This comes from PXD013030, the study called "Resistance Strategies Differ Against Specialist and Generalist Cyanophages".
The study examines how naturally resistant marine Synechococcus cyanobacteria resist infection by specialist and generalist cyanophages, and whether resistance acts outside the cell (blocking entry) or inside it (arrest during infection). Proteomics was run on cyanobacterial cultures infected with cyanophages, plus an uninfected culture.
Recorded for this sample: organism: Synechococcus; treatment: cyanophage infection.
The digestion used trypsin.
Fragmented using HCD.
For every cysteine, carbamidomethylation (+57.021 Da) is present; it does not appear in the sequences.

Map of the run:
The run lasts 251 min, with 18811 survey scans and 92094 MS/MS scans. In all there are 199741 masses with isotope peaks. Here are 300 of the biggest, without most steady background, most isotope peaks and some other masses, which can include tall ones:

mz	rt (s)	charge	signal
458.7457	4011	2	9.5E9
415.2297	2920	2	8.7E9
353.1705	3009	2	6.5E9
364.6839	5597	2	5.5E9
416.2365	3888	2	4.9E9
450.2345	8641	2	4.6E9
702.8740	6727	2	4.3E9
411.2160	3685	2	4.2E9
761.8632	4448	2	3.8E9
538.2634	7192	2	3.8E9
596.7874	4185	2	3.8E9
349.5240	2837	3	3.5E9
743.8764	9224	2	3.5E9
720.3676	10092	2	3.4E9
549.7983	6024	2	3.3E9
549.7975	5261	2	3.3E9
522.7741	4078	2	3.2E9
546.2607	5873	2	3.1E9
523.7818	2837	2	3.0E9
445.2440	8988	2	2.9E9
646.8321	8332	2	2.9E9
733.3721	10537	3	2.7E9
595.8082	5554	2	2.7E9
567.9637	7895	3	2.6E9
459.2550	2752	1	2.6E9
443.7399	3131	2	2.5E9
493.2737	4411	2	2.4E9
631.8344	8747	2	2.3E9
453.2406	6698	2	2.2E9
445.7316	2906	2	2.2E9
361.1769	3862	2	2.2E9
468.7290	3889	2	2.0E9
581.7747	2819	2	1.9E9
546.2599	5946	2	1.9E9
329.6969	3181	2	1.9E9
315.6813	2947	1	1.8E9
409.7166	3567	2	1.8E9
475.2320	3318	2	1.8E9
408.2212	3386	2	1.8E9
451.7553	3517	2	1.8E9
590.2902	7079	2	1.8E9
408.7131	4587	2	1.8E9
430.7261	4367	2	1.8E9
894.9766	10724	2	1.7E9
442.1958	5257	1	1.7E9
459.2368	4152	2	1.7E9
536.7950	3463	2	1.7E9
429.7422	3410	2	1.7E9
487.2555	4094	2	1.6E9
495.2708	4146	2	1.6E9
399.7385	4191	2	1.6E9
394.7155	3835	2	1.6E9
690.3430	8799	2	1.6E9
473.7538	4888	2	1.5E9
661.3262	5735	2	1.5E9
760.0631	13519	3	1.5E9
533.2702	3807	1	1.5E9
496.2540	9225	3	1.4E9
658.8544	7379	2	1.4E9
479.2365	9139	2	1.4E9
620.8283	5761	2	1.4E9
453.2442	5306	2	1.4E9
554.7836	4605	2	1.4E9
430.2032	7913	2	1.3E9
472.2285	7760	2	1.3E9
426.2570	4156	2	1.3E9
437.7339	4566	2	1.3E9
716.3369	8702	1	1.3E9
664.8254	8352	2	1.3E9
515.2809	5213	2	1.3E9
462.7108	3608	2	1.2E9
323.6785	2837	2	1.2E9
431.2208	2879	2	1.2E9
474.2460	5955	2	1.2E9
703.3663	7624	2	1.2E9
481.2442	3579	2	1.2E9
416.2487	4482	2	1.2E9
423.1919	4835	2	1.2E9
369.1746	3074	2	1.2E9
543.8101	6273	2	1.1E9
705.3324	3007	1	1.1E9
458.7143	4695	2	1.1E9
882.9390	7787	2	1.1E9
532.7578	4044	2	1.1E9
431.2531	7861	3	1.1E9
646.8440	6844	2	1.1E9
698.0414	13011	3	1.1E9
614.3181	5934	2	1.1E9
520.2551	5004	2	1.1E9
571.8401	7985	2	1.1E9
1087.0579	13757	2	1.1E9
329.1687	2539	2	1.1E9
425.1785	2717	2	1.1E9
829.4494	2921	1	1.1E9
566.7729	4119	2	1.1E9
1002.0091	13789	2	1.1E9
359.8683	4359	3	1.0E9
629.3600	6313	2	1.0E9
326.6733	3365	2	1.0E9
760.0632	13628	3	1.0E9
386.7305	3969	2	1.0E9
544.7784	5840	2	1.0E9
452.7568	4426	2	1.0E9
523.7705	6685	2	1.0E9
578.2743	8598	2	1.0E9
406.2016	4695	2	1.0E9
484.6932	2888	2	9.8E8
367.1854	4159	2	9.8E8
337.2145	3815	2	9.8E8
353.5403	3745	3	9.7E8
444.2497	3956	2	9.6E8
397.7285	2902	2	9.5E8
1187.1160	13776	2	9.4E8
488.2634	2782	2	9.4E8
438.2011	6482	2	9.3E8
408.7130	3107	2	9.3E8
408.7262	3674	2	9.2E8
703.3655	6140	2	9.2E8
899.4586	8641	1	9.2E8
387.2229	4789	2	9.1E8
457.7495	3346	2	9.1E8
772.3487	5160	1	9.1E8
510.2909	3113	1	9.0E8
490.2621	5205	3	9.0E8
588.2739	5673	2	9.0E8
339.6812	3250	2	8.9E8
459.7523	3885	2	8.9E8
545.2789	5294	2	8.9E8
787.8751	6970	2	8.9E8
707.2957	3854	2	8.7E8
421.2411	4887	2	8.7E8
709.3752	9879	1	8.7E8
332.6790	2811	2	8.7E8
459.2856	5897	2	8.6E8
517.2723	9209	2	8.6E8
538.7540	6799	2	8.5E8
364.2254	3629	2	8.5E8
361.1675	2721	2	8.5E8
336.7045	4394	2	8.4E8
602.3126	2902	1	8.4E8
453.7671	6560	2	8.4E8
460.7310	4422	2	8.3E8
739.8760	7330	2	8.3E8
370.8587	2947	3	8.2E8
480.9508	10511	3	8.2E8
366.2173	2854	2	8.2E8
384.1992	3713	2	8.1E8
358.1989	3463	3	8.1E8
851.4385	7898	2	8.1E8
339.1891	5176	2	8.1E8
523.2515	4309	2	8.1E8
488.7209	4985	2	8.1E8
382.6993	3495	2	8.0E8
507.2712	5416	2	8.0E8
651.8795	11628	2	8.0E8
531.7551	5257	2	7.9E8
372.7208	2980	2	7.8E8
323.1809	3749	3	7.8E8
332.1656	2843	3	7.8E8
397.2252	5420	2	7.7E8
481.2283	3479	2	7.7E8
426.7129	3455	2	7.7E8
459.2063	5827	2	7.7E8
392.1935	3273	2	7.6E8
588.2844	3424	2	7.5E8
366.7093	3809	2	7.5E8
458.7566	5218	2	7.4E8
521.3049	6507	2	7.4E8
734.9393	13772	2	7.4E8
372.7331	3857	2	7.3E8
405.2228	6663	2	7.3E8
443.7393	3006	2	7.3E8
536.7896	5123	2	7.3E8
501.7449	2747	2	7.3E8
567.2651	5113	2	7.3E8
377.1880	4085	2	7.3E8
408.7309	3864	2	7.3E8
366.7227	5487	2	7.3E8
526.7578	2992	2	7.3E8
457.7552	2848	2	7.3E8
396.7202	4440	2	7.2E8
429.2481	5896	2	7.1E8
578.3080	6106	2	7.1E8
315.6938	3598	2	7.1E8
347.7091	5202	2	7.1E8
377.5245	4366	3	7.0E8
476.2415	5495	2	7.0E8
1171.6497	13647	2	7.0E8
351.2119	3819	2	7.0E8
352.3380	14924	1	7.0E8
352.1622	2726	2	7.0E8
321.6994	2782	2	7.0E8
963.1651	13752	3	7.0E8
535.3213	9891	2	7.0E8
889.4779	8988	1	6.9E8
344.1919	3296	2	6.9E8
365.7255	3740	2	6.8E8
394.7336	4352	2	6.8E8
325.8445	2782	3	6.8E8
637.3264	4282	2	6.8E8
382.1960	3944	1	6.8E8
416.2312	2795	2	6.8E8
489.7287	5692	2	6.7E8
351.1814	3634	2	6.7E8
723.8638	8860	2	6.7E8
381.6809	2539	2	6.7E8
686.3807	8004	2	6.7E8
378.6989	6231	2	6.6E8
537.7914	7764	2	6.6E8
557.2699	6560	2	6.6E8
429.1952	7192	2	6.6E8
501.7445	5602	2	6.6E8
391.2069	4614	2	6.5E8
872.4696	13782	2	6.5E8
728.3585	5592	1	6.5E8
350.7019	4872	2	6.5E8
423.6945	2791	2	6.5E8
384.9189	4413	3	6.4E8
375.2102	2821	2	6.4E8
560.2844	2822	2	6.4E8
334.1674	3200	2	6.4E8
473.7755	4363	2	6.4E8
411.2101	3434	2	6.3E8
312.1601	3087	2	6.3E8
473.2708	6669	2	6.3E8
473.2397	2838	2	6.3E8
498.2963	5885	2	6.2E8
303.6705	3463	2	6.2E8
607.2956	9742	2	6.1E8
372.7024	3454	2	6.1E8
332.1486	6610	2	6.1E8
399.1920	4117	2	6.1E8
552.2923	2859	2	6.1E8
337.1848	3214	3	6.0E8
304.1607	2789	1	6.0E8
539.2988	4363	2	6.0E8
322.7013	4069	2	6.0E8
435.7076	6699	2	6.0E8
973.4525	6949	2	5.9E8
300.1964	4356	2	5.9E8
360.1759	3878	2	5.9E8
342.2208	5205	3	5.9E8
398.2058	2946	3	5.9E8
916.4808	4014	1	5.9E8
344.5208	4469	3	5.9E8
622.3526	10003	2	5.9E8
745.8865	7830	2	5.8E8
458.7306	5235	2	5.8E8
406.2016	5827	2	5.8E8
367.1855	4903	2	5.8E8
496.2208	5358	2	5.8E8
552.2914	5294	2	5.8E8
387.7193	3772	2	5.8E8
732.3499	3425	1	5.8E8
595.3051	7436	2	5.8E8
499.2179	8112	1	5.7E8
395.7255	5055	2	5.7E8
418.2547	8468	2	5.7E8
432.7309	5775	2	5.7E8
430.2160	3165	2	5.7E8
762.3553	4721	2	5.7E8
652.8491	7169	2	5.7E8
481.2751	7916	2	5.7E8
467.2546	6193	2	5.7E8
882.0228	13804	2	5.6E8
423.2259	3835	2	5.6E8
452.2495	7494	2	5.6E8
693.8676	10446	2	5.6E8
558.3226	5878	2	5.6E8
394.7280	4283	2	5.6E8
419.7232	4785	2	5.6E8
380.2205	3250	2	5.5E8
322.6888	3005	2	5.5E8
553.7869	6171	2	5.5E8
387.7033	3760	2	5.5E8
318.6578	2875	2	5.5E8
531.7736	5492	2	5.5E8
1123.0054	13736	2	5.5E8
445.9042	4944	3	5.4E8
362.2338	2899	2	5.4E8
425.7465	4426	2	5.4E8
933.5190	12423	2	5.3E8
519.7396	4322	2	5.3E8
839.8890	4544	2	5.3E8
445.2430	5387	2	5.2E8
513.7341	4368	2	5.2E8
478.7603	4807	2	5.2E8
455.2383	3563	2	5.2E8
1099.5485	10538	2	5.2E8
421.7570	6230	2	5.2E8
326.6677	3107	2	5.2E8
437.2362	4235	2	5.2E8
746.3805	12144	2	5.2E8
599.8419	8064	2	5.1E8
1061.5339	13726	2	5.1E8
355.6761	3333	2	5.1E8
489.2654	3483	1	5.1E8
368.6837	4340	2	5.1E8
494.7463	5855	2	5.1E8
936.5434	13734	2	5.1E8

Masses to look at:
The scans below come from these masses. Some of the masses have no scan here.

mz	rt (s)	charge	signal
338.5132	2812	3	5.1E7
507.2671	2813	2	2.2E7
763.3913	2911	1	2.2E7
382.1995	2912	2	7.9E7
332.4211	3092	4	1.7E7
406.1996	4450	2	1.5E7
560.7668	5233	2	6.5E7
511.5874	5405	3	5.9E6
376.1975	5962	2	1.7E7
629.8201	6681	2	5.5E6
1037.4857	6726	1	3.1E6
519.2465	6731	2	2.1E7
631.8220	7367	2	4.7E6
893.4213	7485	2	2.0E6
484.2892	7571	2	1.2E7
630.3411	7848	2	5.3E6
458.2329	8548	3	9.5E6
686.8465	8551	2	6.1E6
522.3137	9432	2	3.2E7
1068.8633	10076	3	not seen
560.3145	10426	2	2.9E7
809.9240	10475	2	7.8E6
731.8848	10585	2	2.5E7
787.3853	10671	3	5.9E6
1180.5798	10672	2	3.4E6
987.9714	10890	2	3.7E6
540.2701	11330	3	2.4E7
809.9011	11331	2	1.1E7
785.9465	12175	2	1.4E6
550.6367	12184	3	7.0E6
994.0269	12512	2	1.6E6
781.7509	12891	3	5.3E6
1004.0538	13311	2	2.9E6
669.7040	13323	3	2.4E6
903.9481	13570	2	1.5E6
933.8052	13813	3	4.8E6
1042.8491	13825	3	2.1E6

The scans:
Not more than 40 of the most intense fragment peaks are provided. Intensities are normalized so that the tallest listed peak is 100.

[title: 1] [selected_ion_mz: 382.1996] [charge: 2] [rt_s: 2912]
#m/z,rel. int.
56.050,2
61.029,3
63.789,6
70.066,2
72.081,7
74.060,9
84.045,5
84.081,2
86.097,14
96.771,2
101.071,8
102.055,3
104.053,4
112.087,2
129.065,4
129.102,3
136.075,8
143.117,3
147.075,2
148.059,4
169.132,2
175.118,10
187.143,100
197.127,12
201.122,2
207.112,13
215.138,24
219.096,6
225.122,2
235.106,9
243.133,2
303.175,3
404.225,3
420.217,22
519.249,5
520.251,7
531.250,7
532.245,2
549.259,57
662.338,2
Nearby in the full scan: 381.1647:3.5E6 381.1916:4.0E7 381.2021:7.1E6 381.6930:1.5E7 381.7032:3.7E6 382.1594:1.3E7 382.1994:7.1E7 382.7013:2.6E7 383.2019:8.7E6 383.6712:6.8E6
Fragment ions:
175.118,y1
420.217,y4
549.259,y5
662.338,y6
215.138,b2
531.250,y5-18
197.127,b2-18
74.060,a1
187.143,a2
225.122,int LE-18
243.133,int LE
84.045,immonium E-18
86.097,immonium L/I
102.055,immonium E
112.087,immonium R-17
Leading candidate: TLEGTSR (0.98)

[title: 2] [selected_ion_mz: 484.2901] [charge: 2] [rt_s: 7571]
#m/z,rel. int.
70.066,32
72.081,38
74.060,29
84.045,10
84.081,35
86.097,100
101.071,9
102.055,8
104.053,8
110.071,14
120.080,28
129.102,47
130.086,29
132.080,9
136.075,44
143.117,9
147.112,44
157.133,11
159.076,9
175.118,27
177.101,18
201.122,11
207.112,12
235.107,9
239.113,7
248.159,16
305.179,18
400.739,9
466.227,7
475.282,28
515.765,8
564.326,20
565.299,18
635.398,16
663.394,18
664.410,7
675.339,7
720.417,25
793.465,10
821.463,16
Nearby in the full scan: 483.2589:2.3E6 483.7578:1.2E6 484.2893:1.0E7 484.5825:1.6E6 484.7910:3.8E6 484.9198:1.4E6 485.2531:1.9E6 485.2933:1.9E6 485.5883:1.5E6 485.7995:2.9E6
Fragment ions:
147.112,y1
248.159,y2
305.179,y3
564.326,b4
663.394,b5
720.417,b6
821.463,b7
129.102,y1-18
130.086,y1-17
635.398,a5
793.465,a7
475.282,p-18(2+)
159.076,int GT
72.081,immonium V
74.060,immonium T
84.081,immonium K-17
86.097,immonium L/I
120.080,immonium F
Leading candidate: RFLFVGTK (0.99)

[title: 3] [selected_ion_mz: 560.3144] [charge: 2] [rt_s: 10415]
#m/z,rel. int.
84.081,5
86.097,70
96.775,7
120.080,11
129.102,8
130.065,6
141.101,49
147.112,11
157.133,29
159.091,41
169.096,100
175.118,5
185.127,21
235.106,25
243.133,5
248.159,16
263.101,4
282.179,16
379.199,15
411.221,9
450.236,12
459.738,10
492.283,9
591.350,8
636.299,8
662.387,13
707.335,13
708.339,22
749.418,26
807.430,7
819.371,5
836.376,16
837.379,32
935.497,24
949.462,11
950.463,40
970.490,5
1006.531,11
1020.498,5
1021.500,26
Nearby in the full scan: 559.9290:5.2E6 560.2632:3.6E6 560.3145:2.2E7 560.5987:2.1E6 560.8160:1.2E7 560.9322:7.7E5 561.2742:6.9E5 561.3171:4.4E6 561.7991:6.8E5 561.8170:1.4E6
Fragment ions:
147.112,y1
248.159,y2
379.199,y3
492.283,y4
591.350,y5
662.387,y6
749.418,y7
935.497,y8
1006.531,y9
185.127,b2
129.102,y1-18
459.738,y8-17(2+)
157.133,a2
84.081,immonium K-17
86.097,immonium L/I
159.091,immonium W
Leading candidate: IAWSAVIMTK (0.99)

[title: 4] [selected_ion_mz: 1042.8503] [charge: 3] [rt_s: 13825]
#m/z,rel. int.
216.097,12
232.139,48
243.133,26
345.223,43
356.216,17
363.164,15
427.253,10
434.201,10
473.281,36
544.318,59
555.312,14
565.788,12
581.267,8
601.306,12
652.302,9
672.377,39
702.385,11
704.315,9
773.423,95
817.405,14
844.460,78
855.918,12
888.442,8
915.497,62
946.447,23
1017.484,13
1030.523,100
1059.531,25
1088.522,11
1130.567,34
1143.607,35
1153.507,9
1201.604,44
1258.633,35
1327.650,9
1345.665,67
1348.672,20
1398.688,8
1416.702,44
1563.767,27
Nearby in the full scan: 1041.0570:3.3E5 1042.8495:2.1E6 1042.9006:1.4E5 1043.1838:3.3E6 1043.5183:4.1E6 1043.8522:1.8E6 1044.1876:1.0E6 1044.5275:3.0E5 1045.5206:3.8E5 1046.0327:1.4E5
Fragment ions:
232.139,y2
345.223,y3
473.281,y4
544.318,y5
672.377,y6
773.423,y7
844.460,y8
915.497,y9
1030.523,y10
1143.607,y11
1258.633,y12
1345.665,y13
1416.702,y14
243.133,b2
356.216,b3
427.253,b4
555.312,b5
702.385,b6
817.405,b7
946.447,b8
1059.531,b9
1130.567,b10
1201.604,b11
1348.672,b12
1563.767,b14
1327.650,y13-18
1398.688,y14-18
216.097,int SQ
363.164,int FSQ
434.201,int AFSQ
Leading candidate: LELAQFDELAAFSQFASDLDAATQAQLGR (0.99)

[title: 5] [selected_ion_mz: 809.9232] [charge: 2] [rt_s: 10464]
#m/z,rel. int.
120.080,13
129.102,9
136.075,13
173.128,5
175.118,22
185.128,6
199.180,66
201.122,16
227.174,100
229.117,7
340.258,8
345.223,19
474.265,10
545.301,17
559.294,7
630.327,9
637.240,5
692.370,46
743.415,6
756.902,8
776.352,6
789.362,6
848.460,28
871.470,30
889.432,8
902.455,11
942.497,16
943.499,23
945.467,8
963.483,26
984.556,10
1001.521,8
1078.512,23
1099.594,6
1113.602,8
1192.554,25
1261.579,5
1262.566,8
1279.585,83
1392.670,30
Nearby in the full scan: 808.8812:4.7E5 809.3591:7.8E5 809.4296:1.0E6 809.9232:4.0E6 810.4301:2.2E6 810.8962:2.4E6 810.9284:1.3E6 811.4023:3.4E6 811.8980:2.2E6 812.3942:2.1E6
Fragment ions: none
Leading candidate: no confident match

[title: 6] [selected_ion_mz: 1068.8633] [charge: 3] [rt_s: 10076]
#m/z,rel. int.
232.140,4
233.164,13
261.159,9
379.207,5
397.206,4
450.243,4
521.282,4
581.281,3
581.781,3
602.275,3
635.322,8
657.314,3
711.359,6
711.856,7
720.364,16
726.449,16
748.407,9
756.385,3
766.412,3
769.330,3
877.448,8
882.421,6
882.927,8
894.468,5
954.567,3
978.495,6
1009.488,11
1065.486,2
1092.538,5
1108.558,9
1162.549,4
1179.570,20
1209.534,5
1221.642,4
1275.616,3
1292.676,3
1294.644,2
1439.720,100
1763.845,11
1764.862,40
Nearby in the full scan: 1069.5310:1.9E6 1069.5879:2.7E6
Fragment ions:
232.140,y2
379.207,y3
450.243,y4
521.282,y5
635.322,y6
748.407,y7
877.448,y8
978.495,y9
1092.538,y10
1179.570,y11
1439.720,y13
720.364,y13(2+)
1009.488,b9
1162.549,y11-17
581.281,y11-18(2+)
581.781,y11-17(2+)
1275.616,y12-17
711.359,y13-18(2+)
711.856,y13-17(2+)
233.164,int FL-28
261.159,int FL
Leading candidate: M(ox)KTPLTEAVAAADSQGRFLSNTELNAAFGR with a sodium ion in place of a proton (+21.982 Da); the site is not settled (0.40) or anything else (0.60)

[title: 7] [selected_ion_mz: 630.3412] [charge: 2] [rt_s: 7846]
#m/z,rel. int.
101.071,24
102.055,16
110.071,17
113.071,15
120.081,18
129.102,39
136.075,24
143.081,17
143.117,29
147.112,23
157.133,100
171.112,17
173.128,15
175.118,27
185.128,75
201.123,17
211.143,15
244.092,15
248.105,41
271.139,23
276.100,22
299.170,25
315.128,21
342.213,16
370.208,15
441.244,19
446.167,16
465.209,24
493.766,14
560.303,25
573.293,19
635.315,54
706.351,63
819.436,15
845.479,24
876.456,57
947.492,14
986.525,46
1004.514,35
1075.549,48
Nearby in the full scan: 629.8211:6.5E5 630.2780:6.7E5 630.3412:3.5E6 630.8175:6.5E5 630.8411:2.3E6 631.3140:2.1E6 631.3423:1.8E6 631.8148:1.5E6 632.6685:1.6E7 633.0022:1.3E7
Fragment ions:
147.112,y1
465.209,y4
635.315,y6
706.351,y7
819.436,y8
876.456,y9
947.492,y10
1004.514,y11
1075.549,y12
185.128,b2
441.244,b6
129.102,y1-18
201.123,y2-17
157.133,a2
143.117,int GL-28
171.112,int GL
299.170,int GAGL
Leading candidate: AIAGAGLAGLSCAK (0.99)

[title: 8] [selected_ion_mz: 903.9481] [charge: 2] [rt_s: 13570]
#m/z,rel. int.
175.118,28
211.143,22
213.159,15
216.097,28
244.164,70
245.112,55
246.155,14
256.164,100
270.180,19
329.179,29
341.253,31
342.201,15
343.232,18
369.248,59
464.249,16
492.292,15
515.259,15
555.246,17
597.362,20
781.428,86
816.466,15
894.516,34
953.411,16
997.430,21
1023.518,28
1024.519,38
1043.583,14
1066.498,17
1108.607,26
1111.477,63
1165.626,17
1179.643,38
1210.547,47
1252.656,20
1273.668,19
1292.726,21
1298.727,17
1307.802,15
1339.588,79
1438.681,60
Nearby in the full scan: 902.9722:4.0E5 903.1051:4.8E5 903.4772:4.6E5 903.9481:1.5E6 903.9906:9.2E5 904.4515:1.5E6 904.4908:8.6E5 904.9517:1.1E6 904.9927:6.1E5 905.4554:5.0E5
Fragment ions:
175.118,y1
246.155,y2
492.292,y4
997.430,y8
1111.477,y9
1210.547,y10
1339.588,y11
256.164,b3
369.248,b4
597.362,b6
341.253,a4
270.180,int GVL
342.201,int LVE
Leading candidate: VGVLVEVNCETDFVAR (0.90)

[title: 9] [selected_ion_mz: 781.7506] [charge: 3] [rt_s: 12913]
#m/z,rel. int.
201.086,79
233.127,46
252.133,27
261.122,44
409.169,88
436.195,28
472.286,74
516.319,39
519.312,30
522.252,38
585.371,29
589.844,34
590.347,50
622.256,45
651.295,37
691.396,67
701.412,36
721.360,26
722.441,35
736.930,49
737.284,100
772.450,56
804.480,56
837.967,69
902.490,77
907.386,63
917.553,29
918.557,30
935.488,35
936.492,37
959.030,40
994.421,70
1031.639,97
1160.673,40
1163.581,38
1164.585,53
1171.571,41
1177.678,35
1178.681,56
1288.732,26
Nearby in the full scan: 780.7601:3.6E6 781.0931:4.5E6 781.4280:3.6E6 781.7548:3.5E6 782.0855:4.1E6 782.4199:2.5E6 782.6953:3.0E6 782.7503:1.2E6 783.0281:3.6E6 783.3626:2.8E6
Fragment ions:
519.312,y5
590.347,y6
691.396,y7
804.480,y8
1177.678,y11
721.360,b8
1178.681,y11+i
Leading candidate: GGIDGAHILSPM(ox)PYLLTAGTITK via the M+1 peak (0.90)

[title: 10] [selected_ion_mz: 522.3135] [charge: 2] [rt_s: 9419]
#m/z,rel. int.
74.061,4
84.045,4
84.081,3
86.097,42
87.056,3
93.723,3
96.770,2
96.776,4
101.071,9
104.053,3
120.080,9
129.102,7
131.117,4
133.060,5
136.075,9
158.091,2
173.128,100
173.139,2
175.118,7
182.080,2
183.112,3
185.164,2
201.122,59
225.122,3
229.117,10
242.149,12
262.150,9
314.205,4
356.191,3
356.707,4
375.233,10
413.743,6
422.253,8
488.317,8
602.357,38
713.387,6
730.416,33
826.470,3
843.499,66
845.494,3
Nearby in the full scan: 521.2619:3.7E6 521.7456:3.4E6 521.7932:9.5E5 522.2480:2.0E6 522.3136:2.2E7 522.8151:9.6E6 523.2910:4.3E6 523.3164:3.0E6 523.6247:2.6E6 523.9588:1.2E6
Fragment ions:
175.118,y1
262.150,y2
375.233,y3
488.317,y4
602.357,y5
730.416,y6
843.499,y7
422.253,y7(2+)
201.122,b2
314.205,b3
158.091,y1-17
713.387,y6-17
356.707,y6-18(2+)
826.470,y7-17
413.743,y7-17(2+)
183.112,b2-18
74.061,a1
173.128,a2
242.149,int LQ
356.191,int LQN
84.045,immonium Q-17
86.097,immonium L/I
87.056,immonium N
101.071,immonium Q
Leading candidate: TVLQNLISR (0.99)

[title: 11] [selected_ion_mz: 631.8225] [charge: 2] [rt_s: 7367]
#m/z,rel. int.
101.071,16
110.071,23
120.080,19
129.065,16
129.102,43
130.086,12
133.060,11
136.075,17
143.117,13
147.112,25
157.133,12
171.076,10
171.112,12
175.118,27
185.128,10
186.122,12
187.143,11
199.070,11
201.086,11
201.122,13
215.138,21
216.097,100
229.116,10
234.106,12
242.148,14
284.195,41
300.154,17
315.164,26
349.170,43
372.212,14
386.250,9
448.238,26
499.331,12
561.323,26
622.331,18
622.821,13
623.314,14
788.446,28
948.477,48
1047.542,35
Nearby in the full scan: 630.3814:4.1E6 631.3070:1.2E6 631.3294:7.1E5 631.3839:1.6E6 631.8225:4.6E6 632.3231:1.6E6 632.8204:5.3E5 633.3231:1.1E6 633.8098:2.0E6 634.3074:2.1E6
Fragment ions:
147.112,y1
349.170,y3
448.238,y4
561.323,y5
788.446,y7
948.477,y8
1047.542,y9
216.097,b2
315.164,b3
129.102,y1-18
130.086,y1-17
199.070,b2-17
622.821,p-18(2+)
623.314,p-17(2+)
Leading candidate: TNVCNIIVSDK (0.99)

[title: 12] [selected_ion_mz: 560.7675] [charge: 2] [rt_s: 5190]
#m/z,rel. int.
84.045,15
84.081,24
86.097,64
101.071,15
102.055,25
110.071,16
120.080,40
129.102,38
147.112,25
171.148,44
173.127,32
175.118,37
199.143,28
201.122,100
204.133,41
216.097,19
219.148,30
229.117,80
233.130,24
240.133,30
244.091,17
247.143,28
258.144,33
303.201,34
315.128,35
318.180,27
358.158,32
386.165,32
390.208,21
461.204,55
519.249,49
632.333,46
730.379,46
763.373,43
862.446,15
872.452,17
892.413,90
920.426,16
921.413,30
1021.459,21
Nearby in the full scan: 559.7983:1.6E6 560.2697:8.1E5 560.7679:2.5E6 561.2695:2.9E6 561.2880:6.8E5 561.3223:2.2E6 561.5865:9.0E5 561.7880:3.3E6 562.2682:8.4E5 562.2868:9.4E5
Fragment ions: none
Leading candidate: unidentified

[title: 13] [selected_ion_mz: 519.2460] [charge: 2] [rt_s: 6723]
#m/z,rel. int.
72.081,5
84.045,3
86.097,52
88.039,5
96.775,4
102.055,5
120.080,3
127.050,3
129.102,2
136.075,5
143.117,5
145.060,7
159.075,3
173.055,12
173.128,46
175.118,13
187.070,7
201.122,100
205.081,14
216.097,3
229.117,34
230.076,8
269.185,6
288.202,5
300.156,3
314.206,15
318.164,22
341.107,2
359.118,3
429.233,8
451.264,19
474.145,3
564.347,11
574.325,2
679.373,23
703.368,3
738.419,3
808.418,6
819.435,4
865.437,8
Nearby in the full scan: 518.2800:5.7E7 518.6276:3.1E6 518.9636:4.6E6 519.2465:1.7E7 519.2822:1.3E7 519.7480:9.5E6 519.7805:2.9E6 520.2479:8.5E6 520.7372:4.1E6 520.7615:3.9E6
Fragment ions:
175.118,y1
288.202,y2
451.264,y3
564.347,y4
679.373,y5
808.418,y6
865.437,y7
173.055,b2
230.076,b3
359.118,b4
474.145,b5
341.107,b4-18
88.039,a1
145.060,a2
84.045,immonium E-18
86.097,immonium L/I
102.055,immonium E
136.075,immonium Y
Leading candidate: DGGEDIYIR (0.99)

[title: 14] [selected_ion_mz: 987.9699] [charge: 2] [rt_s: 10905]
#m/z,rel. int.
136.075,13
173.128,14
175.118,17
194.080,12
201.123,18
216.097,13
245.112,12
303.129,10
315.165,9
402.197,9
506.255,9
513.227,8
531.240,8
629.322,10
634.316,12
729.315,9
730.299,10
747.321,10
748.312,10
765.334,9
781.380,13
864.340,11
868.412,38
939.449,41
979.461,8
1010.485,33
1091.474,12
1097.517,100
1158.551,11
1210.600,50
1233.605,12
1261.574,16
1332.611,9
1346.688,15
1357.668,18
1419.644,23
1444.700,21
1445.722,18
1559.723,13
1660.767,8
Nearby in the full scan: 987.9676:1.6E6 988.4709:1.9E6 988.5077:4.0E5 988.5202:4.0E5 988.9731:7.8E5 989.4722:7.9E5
Fragment ions:
175.118,y1
506.255,y4
634.316,y5
781.380,y6
868.412,y7
939.449,y8
1010.485,y9
1097.517,y10
1210.600,y11
1357.668,y12
1444.700,y13
1559.723,y14
1660.767,y15
201.123,b2
315.165,b3
531.240,b5
765.334,b7
513.227,b5-18
747.321,b7-18
748.312,b7-17
173.128,a2
979.461,p-17(2+)
216.097,int NT
Leading candidate: SLNTDSFISAASFQETTR (0.99)

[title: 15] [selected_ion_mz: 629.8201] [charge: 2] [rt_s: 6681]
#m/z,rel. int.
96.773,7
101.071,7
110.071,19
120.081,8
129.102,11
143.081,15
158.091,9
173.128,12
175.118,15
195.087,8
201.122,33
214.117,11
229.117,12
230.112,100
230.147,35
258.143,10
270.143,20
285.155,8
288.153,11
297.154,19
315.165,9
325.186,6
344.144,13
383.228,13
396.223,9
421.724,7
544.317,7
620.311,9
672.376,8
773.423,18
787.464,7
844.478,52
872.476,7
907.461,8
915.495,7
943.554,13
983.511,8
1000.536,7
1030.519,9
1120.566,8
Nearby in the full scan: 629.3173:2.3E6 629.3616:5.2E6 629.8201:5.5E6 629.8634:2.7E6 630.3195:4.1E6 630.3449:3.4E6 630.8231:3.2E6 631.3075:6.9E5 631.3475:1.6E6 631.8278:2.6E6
Relative to scan 4, the neutral mass is about 1867.90 Da lighter. Shared peaks include scan 4's y5, y6, y7, y9 and y10.
Fragment ions:
175.118,y1
544.317,y5
672.376,y6
773.423,y7
915.495,y9
1030.519,y10
229.117,b2
344.144,b3
158.091,y1-17
201.122,a2
101.071,immonium Q
Leading candidate: DLDAATQAQLGR (0.99)

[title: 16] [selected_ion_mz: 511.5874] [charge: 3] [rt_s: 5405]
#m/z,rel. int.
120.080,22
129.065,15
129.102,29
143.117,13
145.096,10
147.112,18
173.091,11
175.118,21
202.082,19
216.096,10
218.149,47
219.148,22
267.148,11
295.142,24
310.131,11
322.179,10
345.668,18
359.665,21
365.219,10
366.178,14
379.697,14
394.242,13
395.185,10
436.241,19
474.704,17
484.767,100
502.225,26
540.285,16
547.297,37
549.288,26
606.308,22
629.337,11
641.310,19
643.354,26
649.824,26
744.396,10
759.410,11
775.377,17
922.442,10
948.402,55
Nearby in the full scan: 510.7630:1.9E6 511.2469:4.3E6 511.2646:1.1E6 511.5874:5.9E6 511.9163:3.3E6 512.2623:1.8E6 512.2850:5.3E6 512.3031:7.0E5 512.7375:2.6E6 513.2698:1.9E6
Fragment ions:
147.112,y1
643.354,y5
322.179,y5(2+)
744.396,y6
310.131,b5(2+)
359.665,b6(2+)
395.185,b7(2+)
129.102,y1-18
Leading candidate: TDHHQVATPVNWK (0.75) or anything else (0.25)

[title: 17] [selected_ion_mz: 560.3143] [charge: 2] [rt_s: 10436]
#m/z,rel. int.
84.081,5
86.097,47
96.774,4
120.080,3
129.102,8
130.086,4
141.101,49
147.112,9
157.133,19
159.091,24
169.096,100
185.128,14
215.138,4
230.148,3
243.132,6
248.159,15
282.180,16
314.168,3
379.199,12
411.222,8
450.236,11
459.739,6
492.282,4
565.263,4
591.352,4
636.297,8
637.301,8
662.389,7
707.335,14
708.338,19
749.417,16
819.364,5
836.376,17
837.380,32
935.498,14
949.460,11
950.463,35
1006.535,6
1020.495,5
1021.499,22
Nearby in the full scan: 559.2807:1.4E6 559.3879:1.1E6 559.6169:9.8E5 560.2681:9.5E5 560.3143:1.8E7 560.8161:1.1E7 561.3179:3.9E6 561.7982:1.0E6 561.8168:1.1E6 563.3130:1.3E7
Same precursor as scan 3 and at about the same time. Shared peaks include that scan's y2, y3, y4, y5, y6, y7, y8 and y9.
Fragment ions:
147.112,y1
248.159,y2
379.199,y3
492.282,y4
591.352,y5
662.389,y6
749.417,y7
935.498,y8
1006.535,y9
185.128,b2
129.102,y1-18
130.086,y1-17
230.148,y2-18
459.739,y8-17(2+)
157.133,a2
84.081,immonium K-17
86.097,immonium L/I
159.091,immonium W
Leading candidate: IAWSAVIMTK (0.99)

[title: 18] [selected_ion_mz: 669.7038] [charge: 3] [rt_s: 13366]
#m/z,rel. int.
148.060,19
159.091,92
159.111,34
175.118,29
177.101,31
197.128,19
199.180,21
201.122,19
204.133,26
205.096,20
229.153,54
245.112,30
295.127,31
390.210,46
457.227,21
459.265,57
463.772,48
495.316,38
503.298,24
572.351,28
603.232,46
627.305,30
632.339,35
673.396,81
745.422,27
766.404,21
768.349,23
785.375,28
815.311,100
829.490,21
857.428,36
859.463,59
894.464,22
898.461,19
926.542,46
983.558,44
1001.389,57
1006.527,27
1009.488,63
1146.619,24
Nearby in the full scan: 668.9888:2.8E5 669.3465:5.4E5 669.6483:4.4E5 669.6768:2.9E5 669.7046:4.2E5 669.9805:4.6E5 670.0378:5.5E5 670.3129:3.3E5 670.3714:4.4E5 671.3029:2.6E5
Fragment ions:
175.118,y1
459.265,y4
572.351,y5
673.396,y6
829.490,y8
926.542,y9
463.772,y9(2+)
983.558,y10
1146.619,y11
205.096,b2
1006.527,b9-18
177.101,a2
Leading candidate: GFETSILLYGPGVTLGVQR (0.99)
Apparently also in the isolation window: SRDDEPDWFNLEIWGK [z=3] - y2 204.133, y3 390.210, y4 503.298, b5 603.232, y5 632.339, y6 745.422, b7 815.311, y7 859.463, b8 1001.389

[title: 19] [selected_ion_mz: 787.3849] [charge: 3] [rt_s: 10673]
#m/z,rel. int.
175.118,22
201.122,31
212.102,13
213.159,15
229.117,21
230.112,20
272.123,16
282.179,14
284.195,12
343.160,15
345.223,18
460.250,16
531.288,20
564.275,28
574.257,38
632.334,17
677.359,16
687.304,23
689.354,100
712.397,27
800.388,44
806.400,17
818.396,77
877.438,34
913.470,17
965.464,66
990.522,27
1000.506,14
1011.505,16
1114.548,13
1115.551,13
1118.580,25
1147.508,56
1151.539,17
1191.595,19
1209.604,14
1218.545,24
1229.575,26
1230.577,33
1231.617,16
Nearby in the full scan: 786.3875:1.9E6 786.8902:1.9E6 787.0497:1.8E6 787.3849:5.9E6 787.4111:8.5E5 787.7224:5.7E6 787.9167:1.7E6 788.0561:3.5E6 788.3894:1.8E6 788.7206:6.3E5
Fragment ions:
175.118,y1
345.223,y3
460.250,y4
531.288,y5
632.334,y6
689.354,y7
818.396,y8
965.464,y9
1151.539,y10
213.159,b2
284.195,b3
712.397,b7
1209.604,b12
800.388,y8-18
1191.595,b12-18
212.102,int QT-18
230.112,int QT
272.123,int SPS
Leading candidate: VLAAQQTPESPSWFEGTADAVR (0.99)

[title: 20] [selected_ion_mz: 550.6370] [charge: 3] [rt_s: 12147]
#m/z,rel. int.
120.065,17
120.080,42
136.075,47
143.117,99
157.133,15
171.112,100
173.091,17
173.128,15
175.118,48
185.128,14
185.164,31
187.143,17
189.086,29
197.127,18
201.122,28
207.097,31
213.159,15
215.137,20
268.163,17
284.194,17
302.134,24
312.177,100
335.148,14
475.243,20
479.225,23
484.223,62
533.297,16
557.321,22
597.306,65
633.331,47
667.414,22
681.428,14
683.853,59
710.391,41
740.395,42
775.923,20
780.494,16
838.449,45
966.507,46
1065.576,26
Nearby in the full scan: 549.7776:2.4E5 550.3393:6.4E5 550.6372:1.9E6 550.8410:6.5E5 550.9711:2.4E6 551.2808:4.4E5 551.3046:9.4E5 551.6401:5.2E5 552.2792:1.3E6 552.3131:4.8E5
Fragment ions:
175.118,y1
312.177,y2
484.223,y4
597.306,y5
710.391,y6
838.449,y7
966.507,y8
1065.576,y9
533.297,y9(2+)
633.331,y11(2+)
683.853,y12(2+)
740.395,y13(2+)
171.112,b2
284.194,b3
475.243,y8-17(2+)
143.117,a2
157.133,int AL-28
173.091,int TA
185.128,int AL
187.143,int LT-28
197.127,int LT-18
215.137,int LT
302.134,int TAE
Leading candidate: VALTAEVQQLLGDHR (0.50) or VAITAEVQQLLGDHR (0.50)
The I/L forms fit the peaks equally well.

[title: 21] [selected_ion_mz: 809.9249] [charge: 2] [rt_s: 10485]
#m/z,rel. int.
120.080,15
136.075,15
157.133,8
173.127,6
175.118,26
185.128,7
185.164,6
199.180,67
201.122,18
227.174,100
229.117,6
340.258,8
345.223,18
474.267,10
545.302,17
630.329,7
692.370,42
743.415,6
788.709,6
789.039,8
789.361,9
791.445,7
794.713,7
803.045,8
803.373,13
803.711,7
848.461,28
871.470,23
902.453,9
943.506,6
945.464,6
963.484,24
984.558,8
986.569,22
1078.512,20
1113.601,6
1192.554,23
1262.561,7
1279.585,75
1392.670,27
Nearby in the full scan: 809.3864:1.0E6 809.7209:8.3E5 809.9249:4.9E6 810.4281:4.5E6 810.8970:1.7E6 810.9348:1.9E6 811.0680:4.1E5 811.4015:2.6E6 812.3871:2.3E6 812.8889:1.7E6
Fragment ions: none
Leading candidate: unassigned

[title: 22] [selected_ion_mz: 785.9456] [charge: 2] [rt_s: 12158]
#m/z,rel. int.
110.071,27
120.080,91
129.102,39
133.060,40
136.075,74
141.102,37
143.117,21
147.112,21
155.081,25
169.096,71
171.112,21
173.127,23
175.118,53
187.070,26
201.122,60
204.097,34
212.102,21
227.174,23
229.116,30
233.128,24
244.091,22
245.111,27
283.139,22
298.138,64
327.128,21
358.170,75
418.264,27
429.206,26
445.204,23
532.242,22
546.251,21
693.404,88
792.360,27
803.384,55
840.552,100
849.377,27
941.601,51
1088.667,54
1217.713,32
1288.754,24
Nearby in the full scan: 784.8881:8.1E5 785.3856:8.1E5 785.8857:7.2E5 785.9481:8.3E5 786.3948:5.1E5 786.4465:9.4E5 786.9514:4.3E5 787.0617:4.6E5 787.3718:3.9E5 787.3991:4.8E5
Fragment ions:
147.112,y1
418.264,y4
840.552,y8
941.601,y9
1088.667,y10
1217.713,y11
1288.754,y12
693.404,y13(2+)
283.139,b4
129.102,y1-18
298.138,int PAE
445.204,int PAEF
546.251,int PAEFT
120.080,immonium F
Leading candidate: GGAPAEFTPVLLGITK (0.99)

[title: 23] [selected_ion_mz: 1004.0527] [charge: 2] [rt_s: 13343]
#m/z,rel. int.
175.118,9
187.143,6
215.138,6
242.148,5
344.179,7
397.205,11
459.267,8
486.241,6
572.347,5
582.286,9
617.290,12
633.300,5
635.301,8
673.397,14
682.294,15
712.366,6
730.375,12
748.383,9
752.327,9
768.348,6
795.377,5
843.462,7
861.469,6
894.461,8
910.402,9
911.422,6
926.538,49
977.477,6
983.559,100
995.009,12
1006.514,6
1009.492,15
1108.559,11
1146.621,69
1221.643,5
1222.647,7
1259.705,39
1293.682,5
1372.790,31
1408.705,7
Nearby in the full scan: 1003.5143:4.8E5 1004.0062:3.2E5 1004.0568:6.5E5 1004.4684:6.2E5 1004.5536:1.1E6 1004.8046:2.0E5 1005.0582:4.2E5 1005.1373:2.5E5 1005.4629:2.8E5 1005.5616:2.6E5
The same neutral mass as scan 18, at another charge and at about the same time. The peaks in common include that scan's y1, y4, y5, y6, y9, y10 and y11.
Fragment ions:
175.118,y1
459.267,y4
572.347,y5
673.397,y6
926.538,y9
983.559,y10
1146.621,y11
1259.705,y12
1372.790,y13
635.301,b6
748.383,b7
861.469,b8
617.290,b6-18
730.375,b7-18
843.462,b8-18
1006.514,b9-18
187.143,int TL-28
215.138,int TL
Leading candidate: GFETSILLYGPGVTLGVQR (0.90)

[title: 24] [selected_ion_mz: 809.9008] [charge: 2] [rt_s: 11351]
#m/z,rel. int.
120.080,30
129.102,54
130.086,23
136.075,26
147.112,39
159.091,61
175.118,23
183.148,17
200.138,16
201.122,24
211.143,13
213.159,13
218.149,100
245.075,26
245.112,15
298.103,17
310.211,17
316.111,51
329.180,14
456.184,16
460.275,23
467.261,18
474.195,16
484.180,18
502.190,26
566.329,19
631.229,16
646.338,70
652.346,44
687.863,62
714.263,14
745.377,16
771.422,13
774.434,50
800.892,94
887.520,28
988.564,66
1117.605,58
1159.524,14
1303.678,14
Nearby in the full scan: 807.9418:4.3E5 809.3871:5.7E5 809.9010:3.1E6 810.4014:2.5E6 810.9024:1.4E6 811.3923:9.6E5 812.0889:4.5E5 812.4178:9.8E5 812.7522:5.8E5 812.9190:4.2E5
Fragment ions:
147.112,y1
218.149,y2
460.275,y4
646.338,y6
774.434,y7
887.520,y8
988.564,y9
1117.605,y10
1303.678,y11
652.346,y11(2+)
687.863,y12(2+)
745.377,y13(2+)
245.075,b2
316.111,b3
502.190,b4
631.229,b5
1159.524,b10
129.102,y1-18
130.086,y1-17
200.138,y2-18
201.122,y2-17
329.180,y3-18
298.103,b3-18
484.180,b4-18
714.263,b6-18
474.195,a4
800.892,p-18(2+)
159.091,immonium W
Leading candidate: EDAWETLKGELEAK (0.99)

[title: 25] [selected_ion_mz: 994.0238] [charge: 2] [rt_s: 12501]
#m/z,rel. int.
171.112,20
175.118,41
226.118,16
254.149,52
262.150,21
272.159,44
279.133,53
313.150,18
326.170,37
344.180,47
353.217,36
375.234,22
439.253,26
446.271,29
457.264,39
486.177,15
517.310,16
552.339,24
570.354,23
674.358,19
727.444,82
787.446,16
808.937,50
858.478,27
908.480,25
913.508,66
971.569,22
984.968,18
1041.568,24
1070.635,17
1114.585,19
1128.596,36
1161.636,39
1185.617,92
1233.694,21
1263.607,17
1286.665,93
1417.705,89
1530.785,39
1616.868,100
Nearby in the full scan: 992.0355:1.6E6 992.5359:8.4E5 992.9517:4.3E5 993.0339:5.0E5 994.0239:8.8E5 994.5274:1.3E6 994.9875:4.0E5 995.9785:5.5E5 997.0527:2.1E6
Fragment ions:
175.118,y1
262.150,y2
375.234,y3
446.271,y4
517.310,y5
727.444,y7
913.508,y9
1041.568,y10
1128.596,y11
1185.617,y12
1286.665,y13
1417.705,y14
1530.785,y15
344.180,b3
457.264,b4
326.170,b3-18
439.253,b4-18
552.339,b5-18
254.149,int ALS-18
272.159,int ALS
353.217,int PLAA
Leading candidate: ETLLLMTGSQGEPLAALSR (0.99)

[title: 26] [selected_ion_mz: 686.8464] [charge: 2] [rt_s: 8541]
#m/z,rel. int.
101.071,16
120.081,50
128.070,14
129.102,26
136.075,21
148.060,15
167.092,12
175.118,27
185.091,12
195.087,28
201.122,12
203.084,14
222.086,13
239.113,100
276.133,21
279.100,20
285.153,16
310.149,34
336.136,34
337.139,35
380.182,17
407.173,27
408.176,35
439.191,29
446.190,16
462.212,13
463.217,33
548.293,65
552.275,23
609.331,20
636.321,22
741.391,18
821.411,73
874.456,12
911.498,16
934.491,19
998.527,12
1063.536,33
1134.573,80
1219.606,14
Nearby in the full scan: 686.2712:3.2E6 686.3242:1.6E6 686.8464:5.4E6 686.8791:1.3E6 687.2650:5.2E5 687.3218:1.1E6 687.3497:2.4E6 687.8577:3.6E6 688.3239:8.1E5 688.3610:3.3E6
Fragment ions:
175.118,y1
609.331,y5
821.411,y7
934.491,y8
1063.536,y9
1134.573,y10
636.321,y11(2+)
239.113,b2
310.149,b3
439.191,b4
552.275,b5
201.122,int IS
463.217,int DFIS
120.081,immonium F
Leading candidate: THAELPDFISSR (0.99)

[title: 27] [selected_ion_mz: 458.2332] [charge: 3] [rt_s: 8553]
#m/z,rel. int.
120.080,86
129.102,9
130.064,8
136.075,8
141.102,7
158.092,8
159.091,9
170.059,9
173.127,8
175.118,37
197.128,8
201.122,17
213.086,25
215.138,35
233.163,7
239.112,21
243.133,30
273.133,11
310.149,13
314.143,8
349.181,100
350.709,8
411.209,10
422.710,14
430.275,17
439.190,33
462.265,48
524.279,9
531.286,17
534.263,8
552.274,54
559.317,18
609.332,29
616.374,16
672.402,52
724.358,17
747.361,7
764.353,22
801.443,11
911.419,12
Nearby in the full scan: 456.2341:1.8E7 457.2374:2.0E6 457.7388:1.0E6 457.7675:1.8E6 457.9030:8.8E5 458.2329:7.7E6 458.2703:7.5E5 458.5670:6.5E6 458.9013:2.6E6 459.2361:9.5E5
Same neutral mass as scan 26, in a different charge state and at about the same time. Recurring here: scan 26's b2, b3, b4, b5, y1 and y5.
Fragment ions:
175.118,y1
349.181,y3
462.265,y4
609.332,y5
724.358,y6
411.209,y7(2+)
239.112,b2
310.149,b3
439.190,b4
552.274,b5
764.353,b7
911.419,b8
158.092,y1-17
534.263,b5-18
524.279,a5
173.127,int IS-28
201.122,int IS
213.086,int PD
215.138,int EL-28
243.133,int EL
120.080,immonium F
Leading candidate: THAELPDFISSR (0.99)

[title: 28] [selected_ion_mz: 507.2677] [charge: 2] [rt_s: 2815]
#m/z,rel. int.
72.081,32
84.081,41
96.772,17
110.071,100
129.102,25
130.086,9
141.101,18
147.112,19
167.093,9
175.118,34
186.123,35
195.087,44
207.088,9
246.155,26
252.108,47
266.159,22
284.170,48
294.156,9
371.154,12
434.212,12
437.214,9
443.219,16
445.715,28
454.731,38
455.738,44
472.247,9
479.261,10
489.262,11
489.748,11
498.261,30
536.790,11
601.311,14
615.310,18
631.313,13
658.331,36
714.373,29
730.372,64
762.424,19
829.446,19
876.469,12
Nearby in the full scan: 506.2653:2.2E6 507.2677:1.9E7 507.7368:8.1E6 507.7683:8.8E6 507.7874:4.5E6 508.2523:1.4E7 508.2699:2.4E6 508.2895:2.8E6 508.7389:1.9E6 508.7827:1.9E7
Fragment ions:
147.112,y1
284.170,y2
762.424,y6
876.469,y7
252.108,b2
434.212,b7(2+)
129.102,y1-18
130.086,y1-17
266.159,y2-18
371.154,b3-18
498.261,p-18(2+)
479.261,int HLLD
84.081,immonium K-17
110.071,immonium H
Leading candidate: HNHLLDHK (0.98)

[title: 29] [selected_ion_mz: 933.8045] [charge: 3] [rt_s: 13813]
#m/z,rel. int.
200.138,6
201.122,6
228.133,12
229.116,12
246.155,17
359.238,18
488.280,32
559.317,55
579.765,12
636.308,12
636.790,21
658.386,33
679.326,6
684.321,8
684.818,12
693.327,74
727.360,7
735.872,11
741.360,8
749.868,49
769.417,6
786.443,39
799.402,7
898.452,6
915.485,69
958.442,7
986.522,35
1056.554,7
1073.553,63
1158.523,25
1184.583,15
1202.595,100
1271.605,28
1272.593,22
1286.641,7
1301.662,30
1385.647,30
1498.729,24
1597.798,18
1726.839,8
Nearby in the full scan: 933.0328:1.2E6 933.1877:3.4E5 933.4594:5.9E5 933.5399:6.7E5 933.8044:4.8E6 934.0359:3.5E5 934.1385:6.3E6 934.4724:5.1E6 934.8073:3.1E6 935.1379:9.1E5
Fragment ions:
1056.554,y18(2+)
229.116,b2
1385.647,b12
693.327,b12(2+)
1498.729,b13
749.868,b13(2+)
684.321,b12-18(2+)
684.818,b12-17(2+)
741.360,b13-17(2+)
201.122,a2
Leading candidate: LDESLERLEQGDLQLQVRLGESDR via the M+1 peak (0.20) or LDESLERLEQGDLQLQ(deam)VRLGESDR (0.15) or LDESLERLEQGDLQ(deam)LQVRLGESDR (0.10) or anything else (0.55)

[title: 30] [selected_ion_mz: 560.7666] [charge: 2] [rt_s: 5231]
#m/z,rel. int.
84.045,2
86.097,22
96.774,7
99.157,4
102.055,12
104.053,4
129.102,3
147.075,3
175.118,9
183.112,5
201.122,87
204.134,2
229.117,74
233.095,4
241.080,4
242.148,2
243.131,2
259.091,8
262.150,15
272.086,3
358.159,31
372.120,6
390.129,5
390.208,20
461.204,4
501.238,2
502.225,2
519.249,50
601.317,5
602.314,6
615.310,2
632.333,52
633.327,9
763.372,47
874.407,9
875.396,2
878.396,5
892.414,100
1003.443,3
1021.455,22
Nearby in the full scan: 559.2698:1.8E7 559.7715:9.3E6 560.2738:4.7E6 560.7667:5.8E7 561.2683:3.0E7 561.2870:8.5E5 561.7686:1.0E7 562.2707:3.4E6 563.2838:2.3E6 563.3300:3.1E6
Fragment ions: none
Leading candidate: no confident match

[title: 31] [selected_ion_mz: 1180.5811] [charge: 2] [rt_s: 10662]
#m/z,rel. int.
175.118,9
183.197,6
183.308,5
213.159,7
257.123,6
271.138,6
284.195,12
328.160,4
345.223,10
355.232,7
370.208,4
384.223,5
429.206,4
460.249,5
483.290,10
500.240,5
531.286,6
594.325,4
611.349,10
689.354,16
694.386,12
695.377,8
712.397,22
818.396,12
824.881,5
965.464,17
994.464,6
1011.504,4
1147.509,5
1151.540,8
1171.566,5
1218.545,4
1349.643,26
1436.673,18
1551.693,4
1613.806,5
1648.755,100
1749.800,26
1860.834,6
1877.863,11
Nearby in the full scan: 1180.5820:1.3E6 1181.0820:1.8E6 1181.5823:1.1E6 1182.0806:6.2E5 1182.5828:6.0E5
The same neutral mass as scan 19, in a different charge state and at about the same time. Shared peaks include that scan's y1, y3, y4, y5, y7, y8, y9 and y10.
Fragment ions:
175.118,y1
345.223,y3
460.249,y4
531.286,y5
689.354,y7
818.396,y8
965.464,y9
1151.540,y10
1551.693,y14
1648.755,y15
824.881,y15(2+)
1749.800,y16
1877.863,y17
213.159,b2
284.195,b3
355.232,b4
483.290,b5
611.349,b6
712.397,b7
1860.834,y17-17
994.464,y18-18(2+)
594.325,b6-17
694.386,b7-18
1171.566,p-18(2+)
257.123,int QQ
271.138,int AAQ
328.160,int AQQ
384.223,int LAAQ
429.206,int AQQT
Leading candidate: VLAAQQTPESPSWFEGTADAVR (0.99)

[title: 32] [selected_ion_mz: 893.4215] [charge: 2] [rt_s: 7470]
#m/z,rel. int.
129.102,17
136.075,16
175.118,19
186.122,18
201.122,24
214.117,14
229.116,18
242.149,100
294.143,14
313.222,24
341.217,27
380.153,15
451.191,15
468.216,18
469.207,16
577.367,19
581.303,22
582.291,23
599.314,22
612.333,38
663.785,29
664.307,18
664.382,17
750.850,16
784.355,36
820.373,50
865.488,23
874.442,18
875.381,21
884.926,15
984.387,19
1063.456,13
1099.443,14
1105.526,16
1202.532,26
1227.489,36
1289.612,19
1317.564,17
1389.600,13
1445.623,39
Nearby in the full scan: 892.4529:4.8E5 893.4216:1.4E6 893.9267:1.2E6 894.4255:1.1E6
Fragment ions:
1202.532,y11
1317.564,y12
1445.623,y14
242.149,b3
341.217,b4
1289.612,b14
784.355,b16(2+)
201.122,y2-18
313.222,a4
229.116,int DI
136.075,immonium Y
Leading candidate: AGIVGADGPTHQGQYDIS (0.90)

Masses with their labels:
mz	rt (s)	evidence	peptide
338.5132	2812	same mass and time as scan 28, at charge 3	HNHLLDHK
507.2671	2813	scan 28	HNHLLDHK
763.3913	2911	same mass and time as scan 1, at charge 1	TLEGTSR
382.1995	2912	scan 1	TLEGTSR
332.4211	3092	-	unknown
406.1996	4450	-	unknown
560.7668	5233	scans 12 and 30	unknown
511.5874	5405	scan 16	TDHHQVATPVNWK (uncertain)
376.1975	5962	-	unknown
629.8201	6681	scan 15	DLDAATQAQLGR
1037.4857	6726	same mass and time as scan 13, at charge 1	DGGEDIYIR
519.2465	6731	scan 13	DGGEDIYIR
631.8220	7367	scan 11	TNVCNIIVSDK
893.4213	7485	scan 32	AGIVGADGPTHQGQYDIS
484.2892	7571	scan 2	RFLFVGTK
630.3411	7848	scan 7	AIAGAGLAGLSCAK
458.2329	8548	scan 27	THAELPDFISSR
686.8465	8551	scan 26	THAELPDFISSR
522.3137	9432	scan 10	TVLQNLISR
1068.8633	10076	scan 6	M(ox)KTPLTEAVAAADSQGRFLSNTELNAAFGR with a sodium ion in place of a proton (+21.982 Da); the site is not settled (only a guess)
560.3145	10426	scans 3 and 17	IAWSAVIMTK
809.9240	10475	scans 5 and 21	unknown
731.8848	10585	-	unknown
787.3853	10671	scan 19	VLAAQQTPESPSWFEGTADAVR
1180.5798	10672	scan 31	VLAAQQTPESPSWFEGTADAVR
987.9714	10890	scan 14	SLNTDSFISAASFQETTR
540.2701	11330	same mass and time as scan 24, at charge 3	EDAWETLKGELEAK
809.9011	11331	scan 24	EDAWETLKGELEAK
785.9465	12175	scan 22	GGAPAEFTPVLLGITK
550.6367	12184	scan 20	VALTAEVQQLLGDHR (I or L uncertain)
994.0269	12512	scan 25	ETLLLMTGSQGEPLAALSR
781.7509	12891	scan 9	GGIDGAHILSPM(ox)PYLLTAGTITK via the M+1 peak
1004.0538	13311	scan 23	GFETSILLYGPGVTLGVQR
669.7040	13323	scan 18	GFETSILLYGPGVTLGVQR
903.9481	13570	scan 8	VGVLVEVNCETDFVAR
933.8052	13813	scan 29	LDESLERLEQGDLQLQVRLGESDR via the M+1 peak (only a guess)
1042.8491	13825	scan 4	LELAQFDELAAFSQFASDLDAATQAQLGR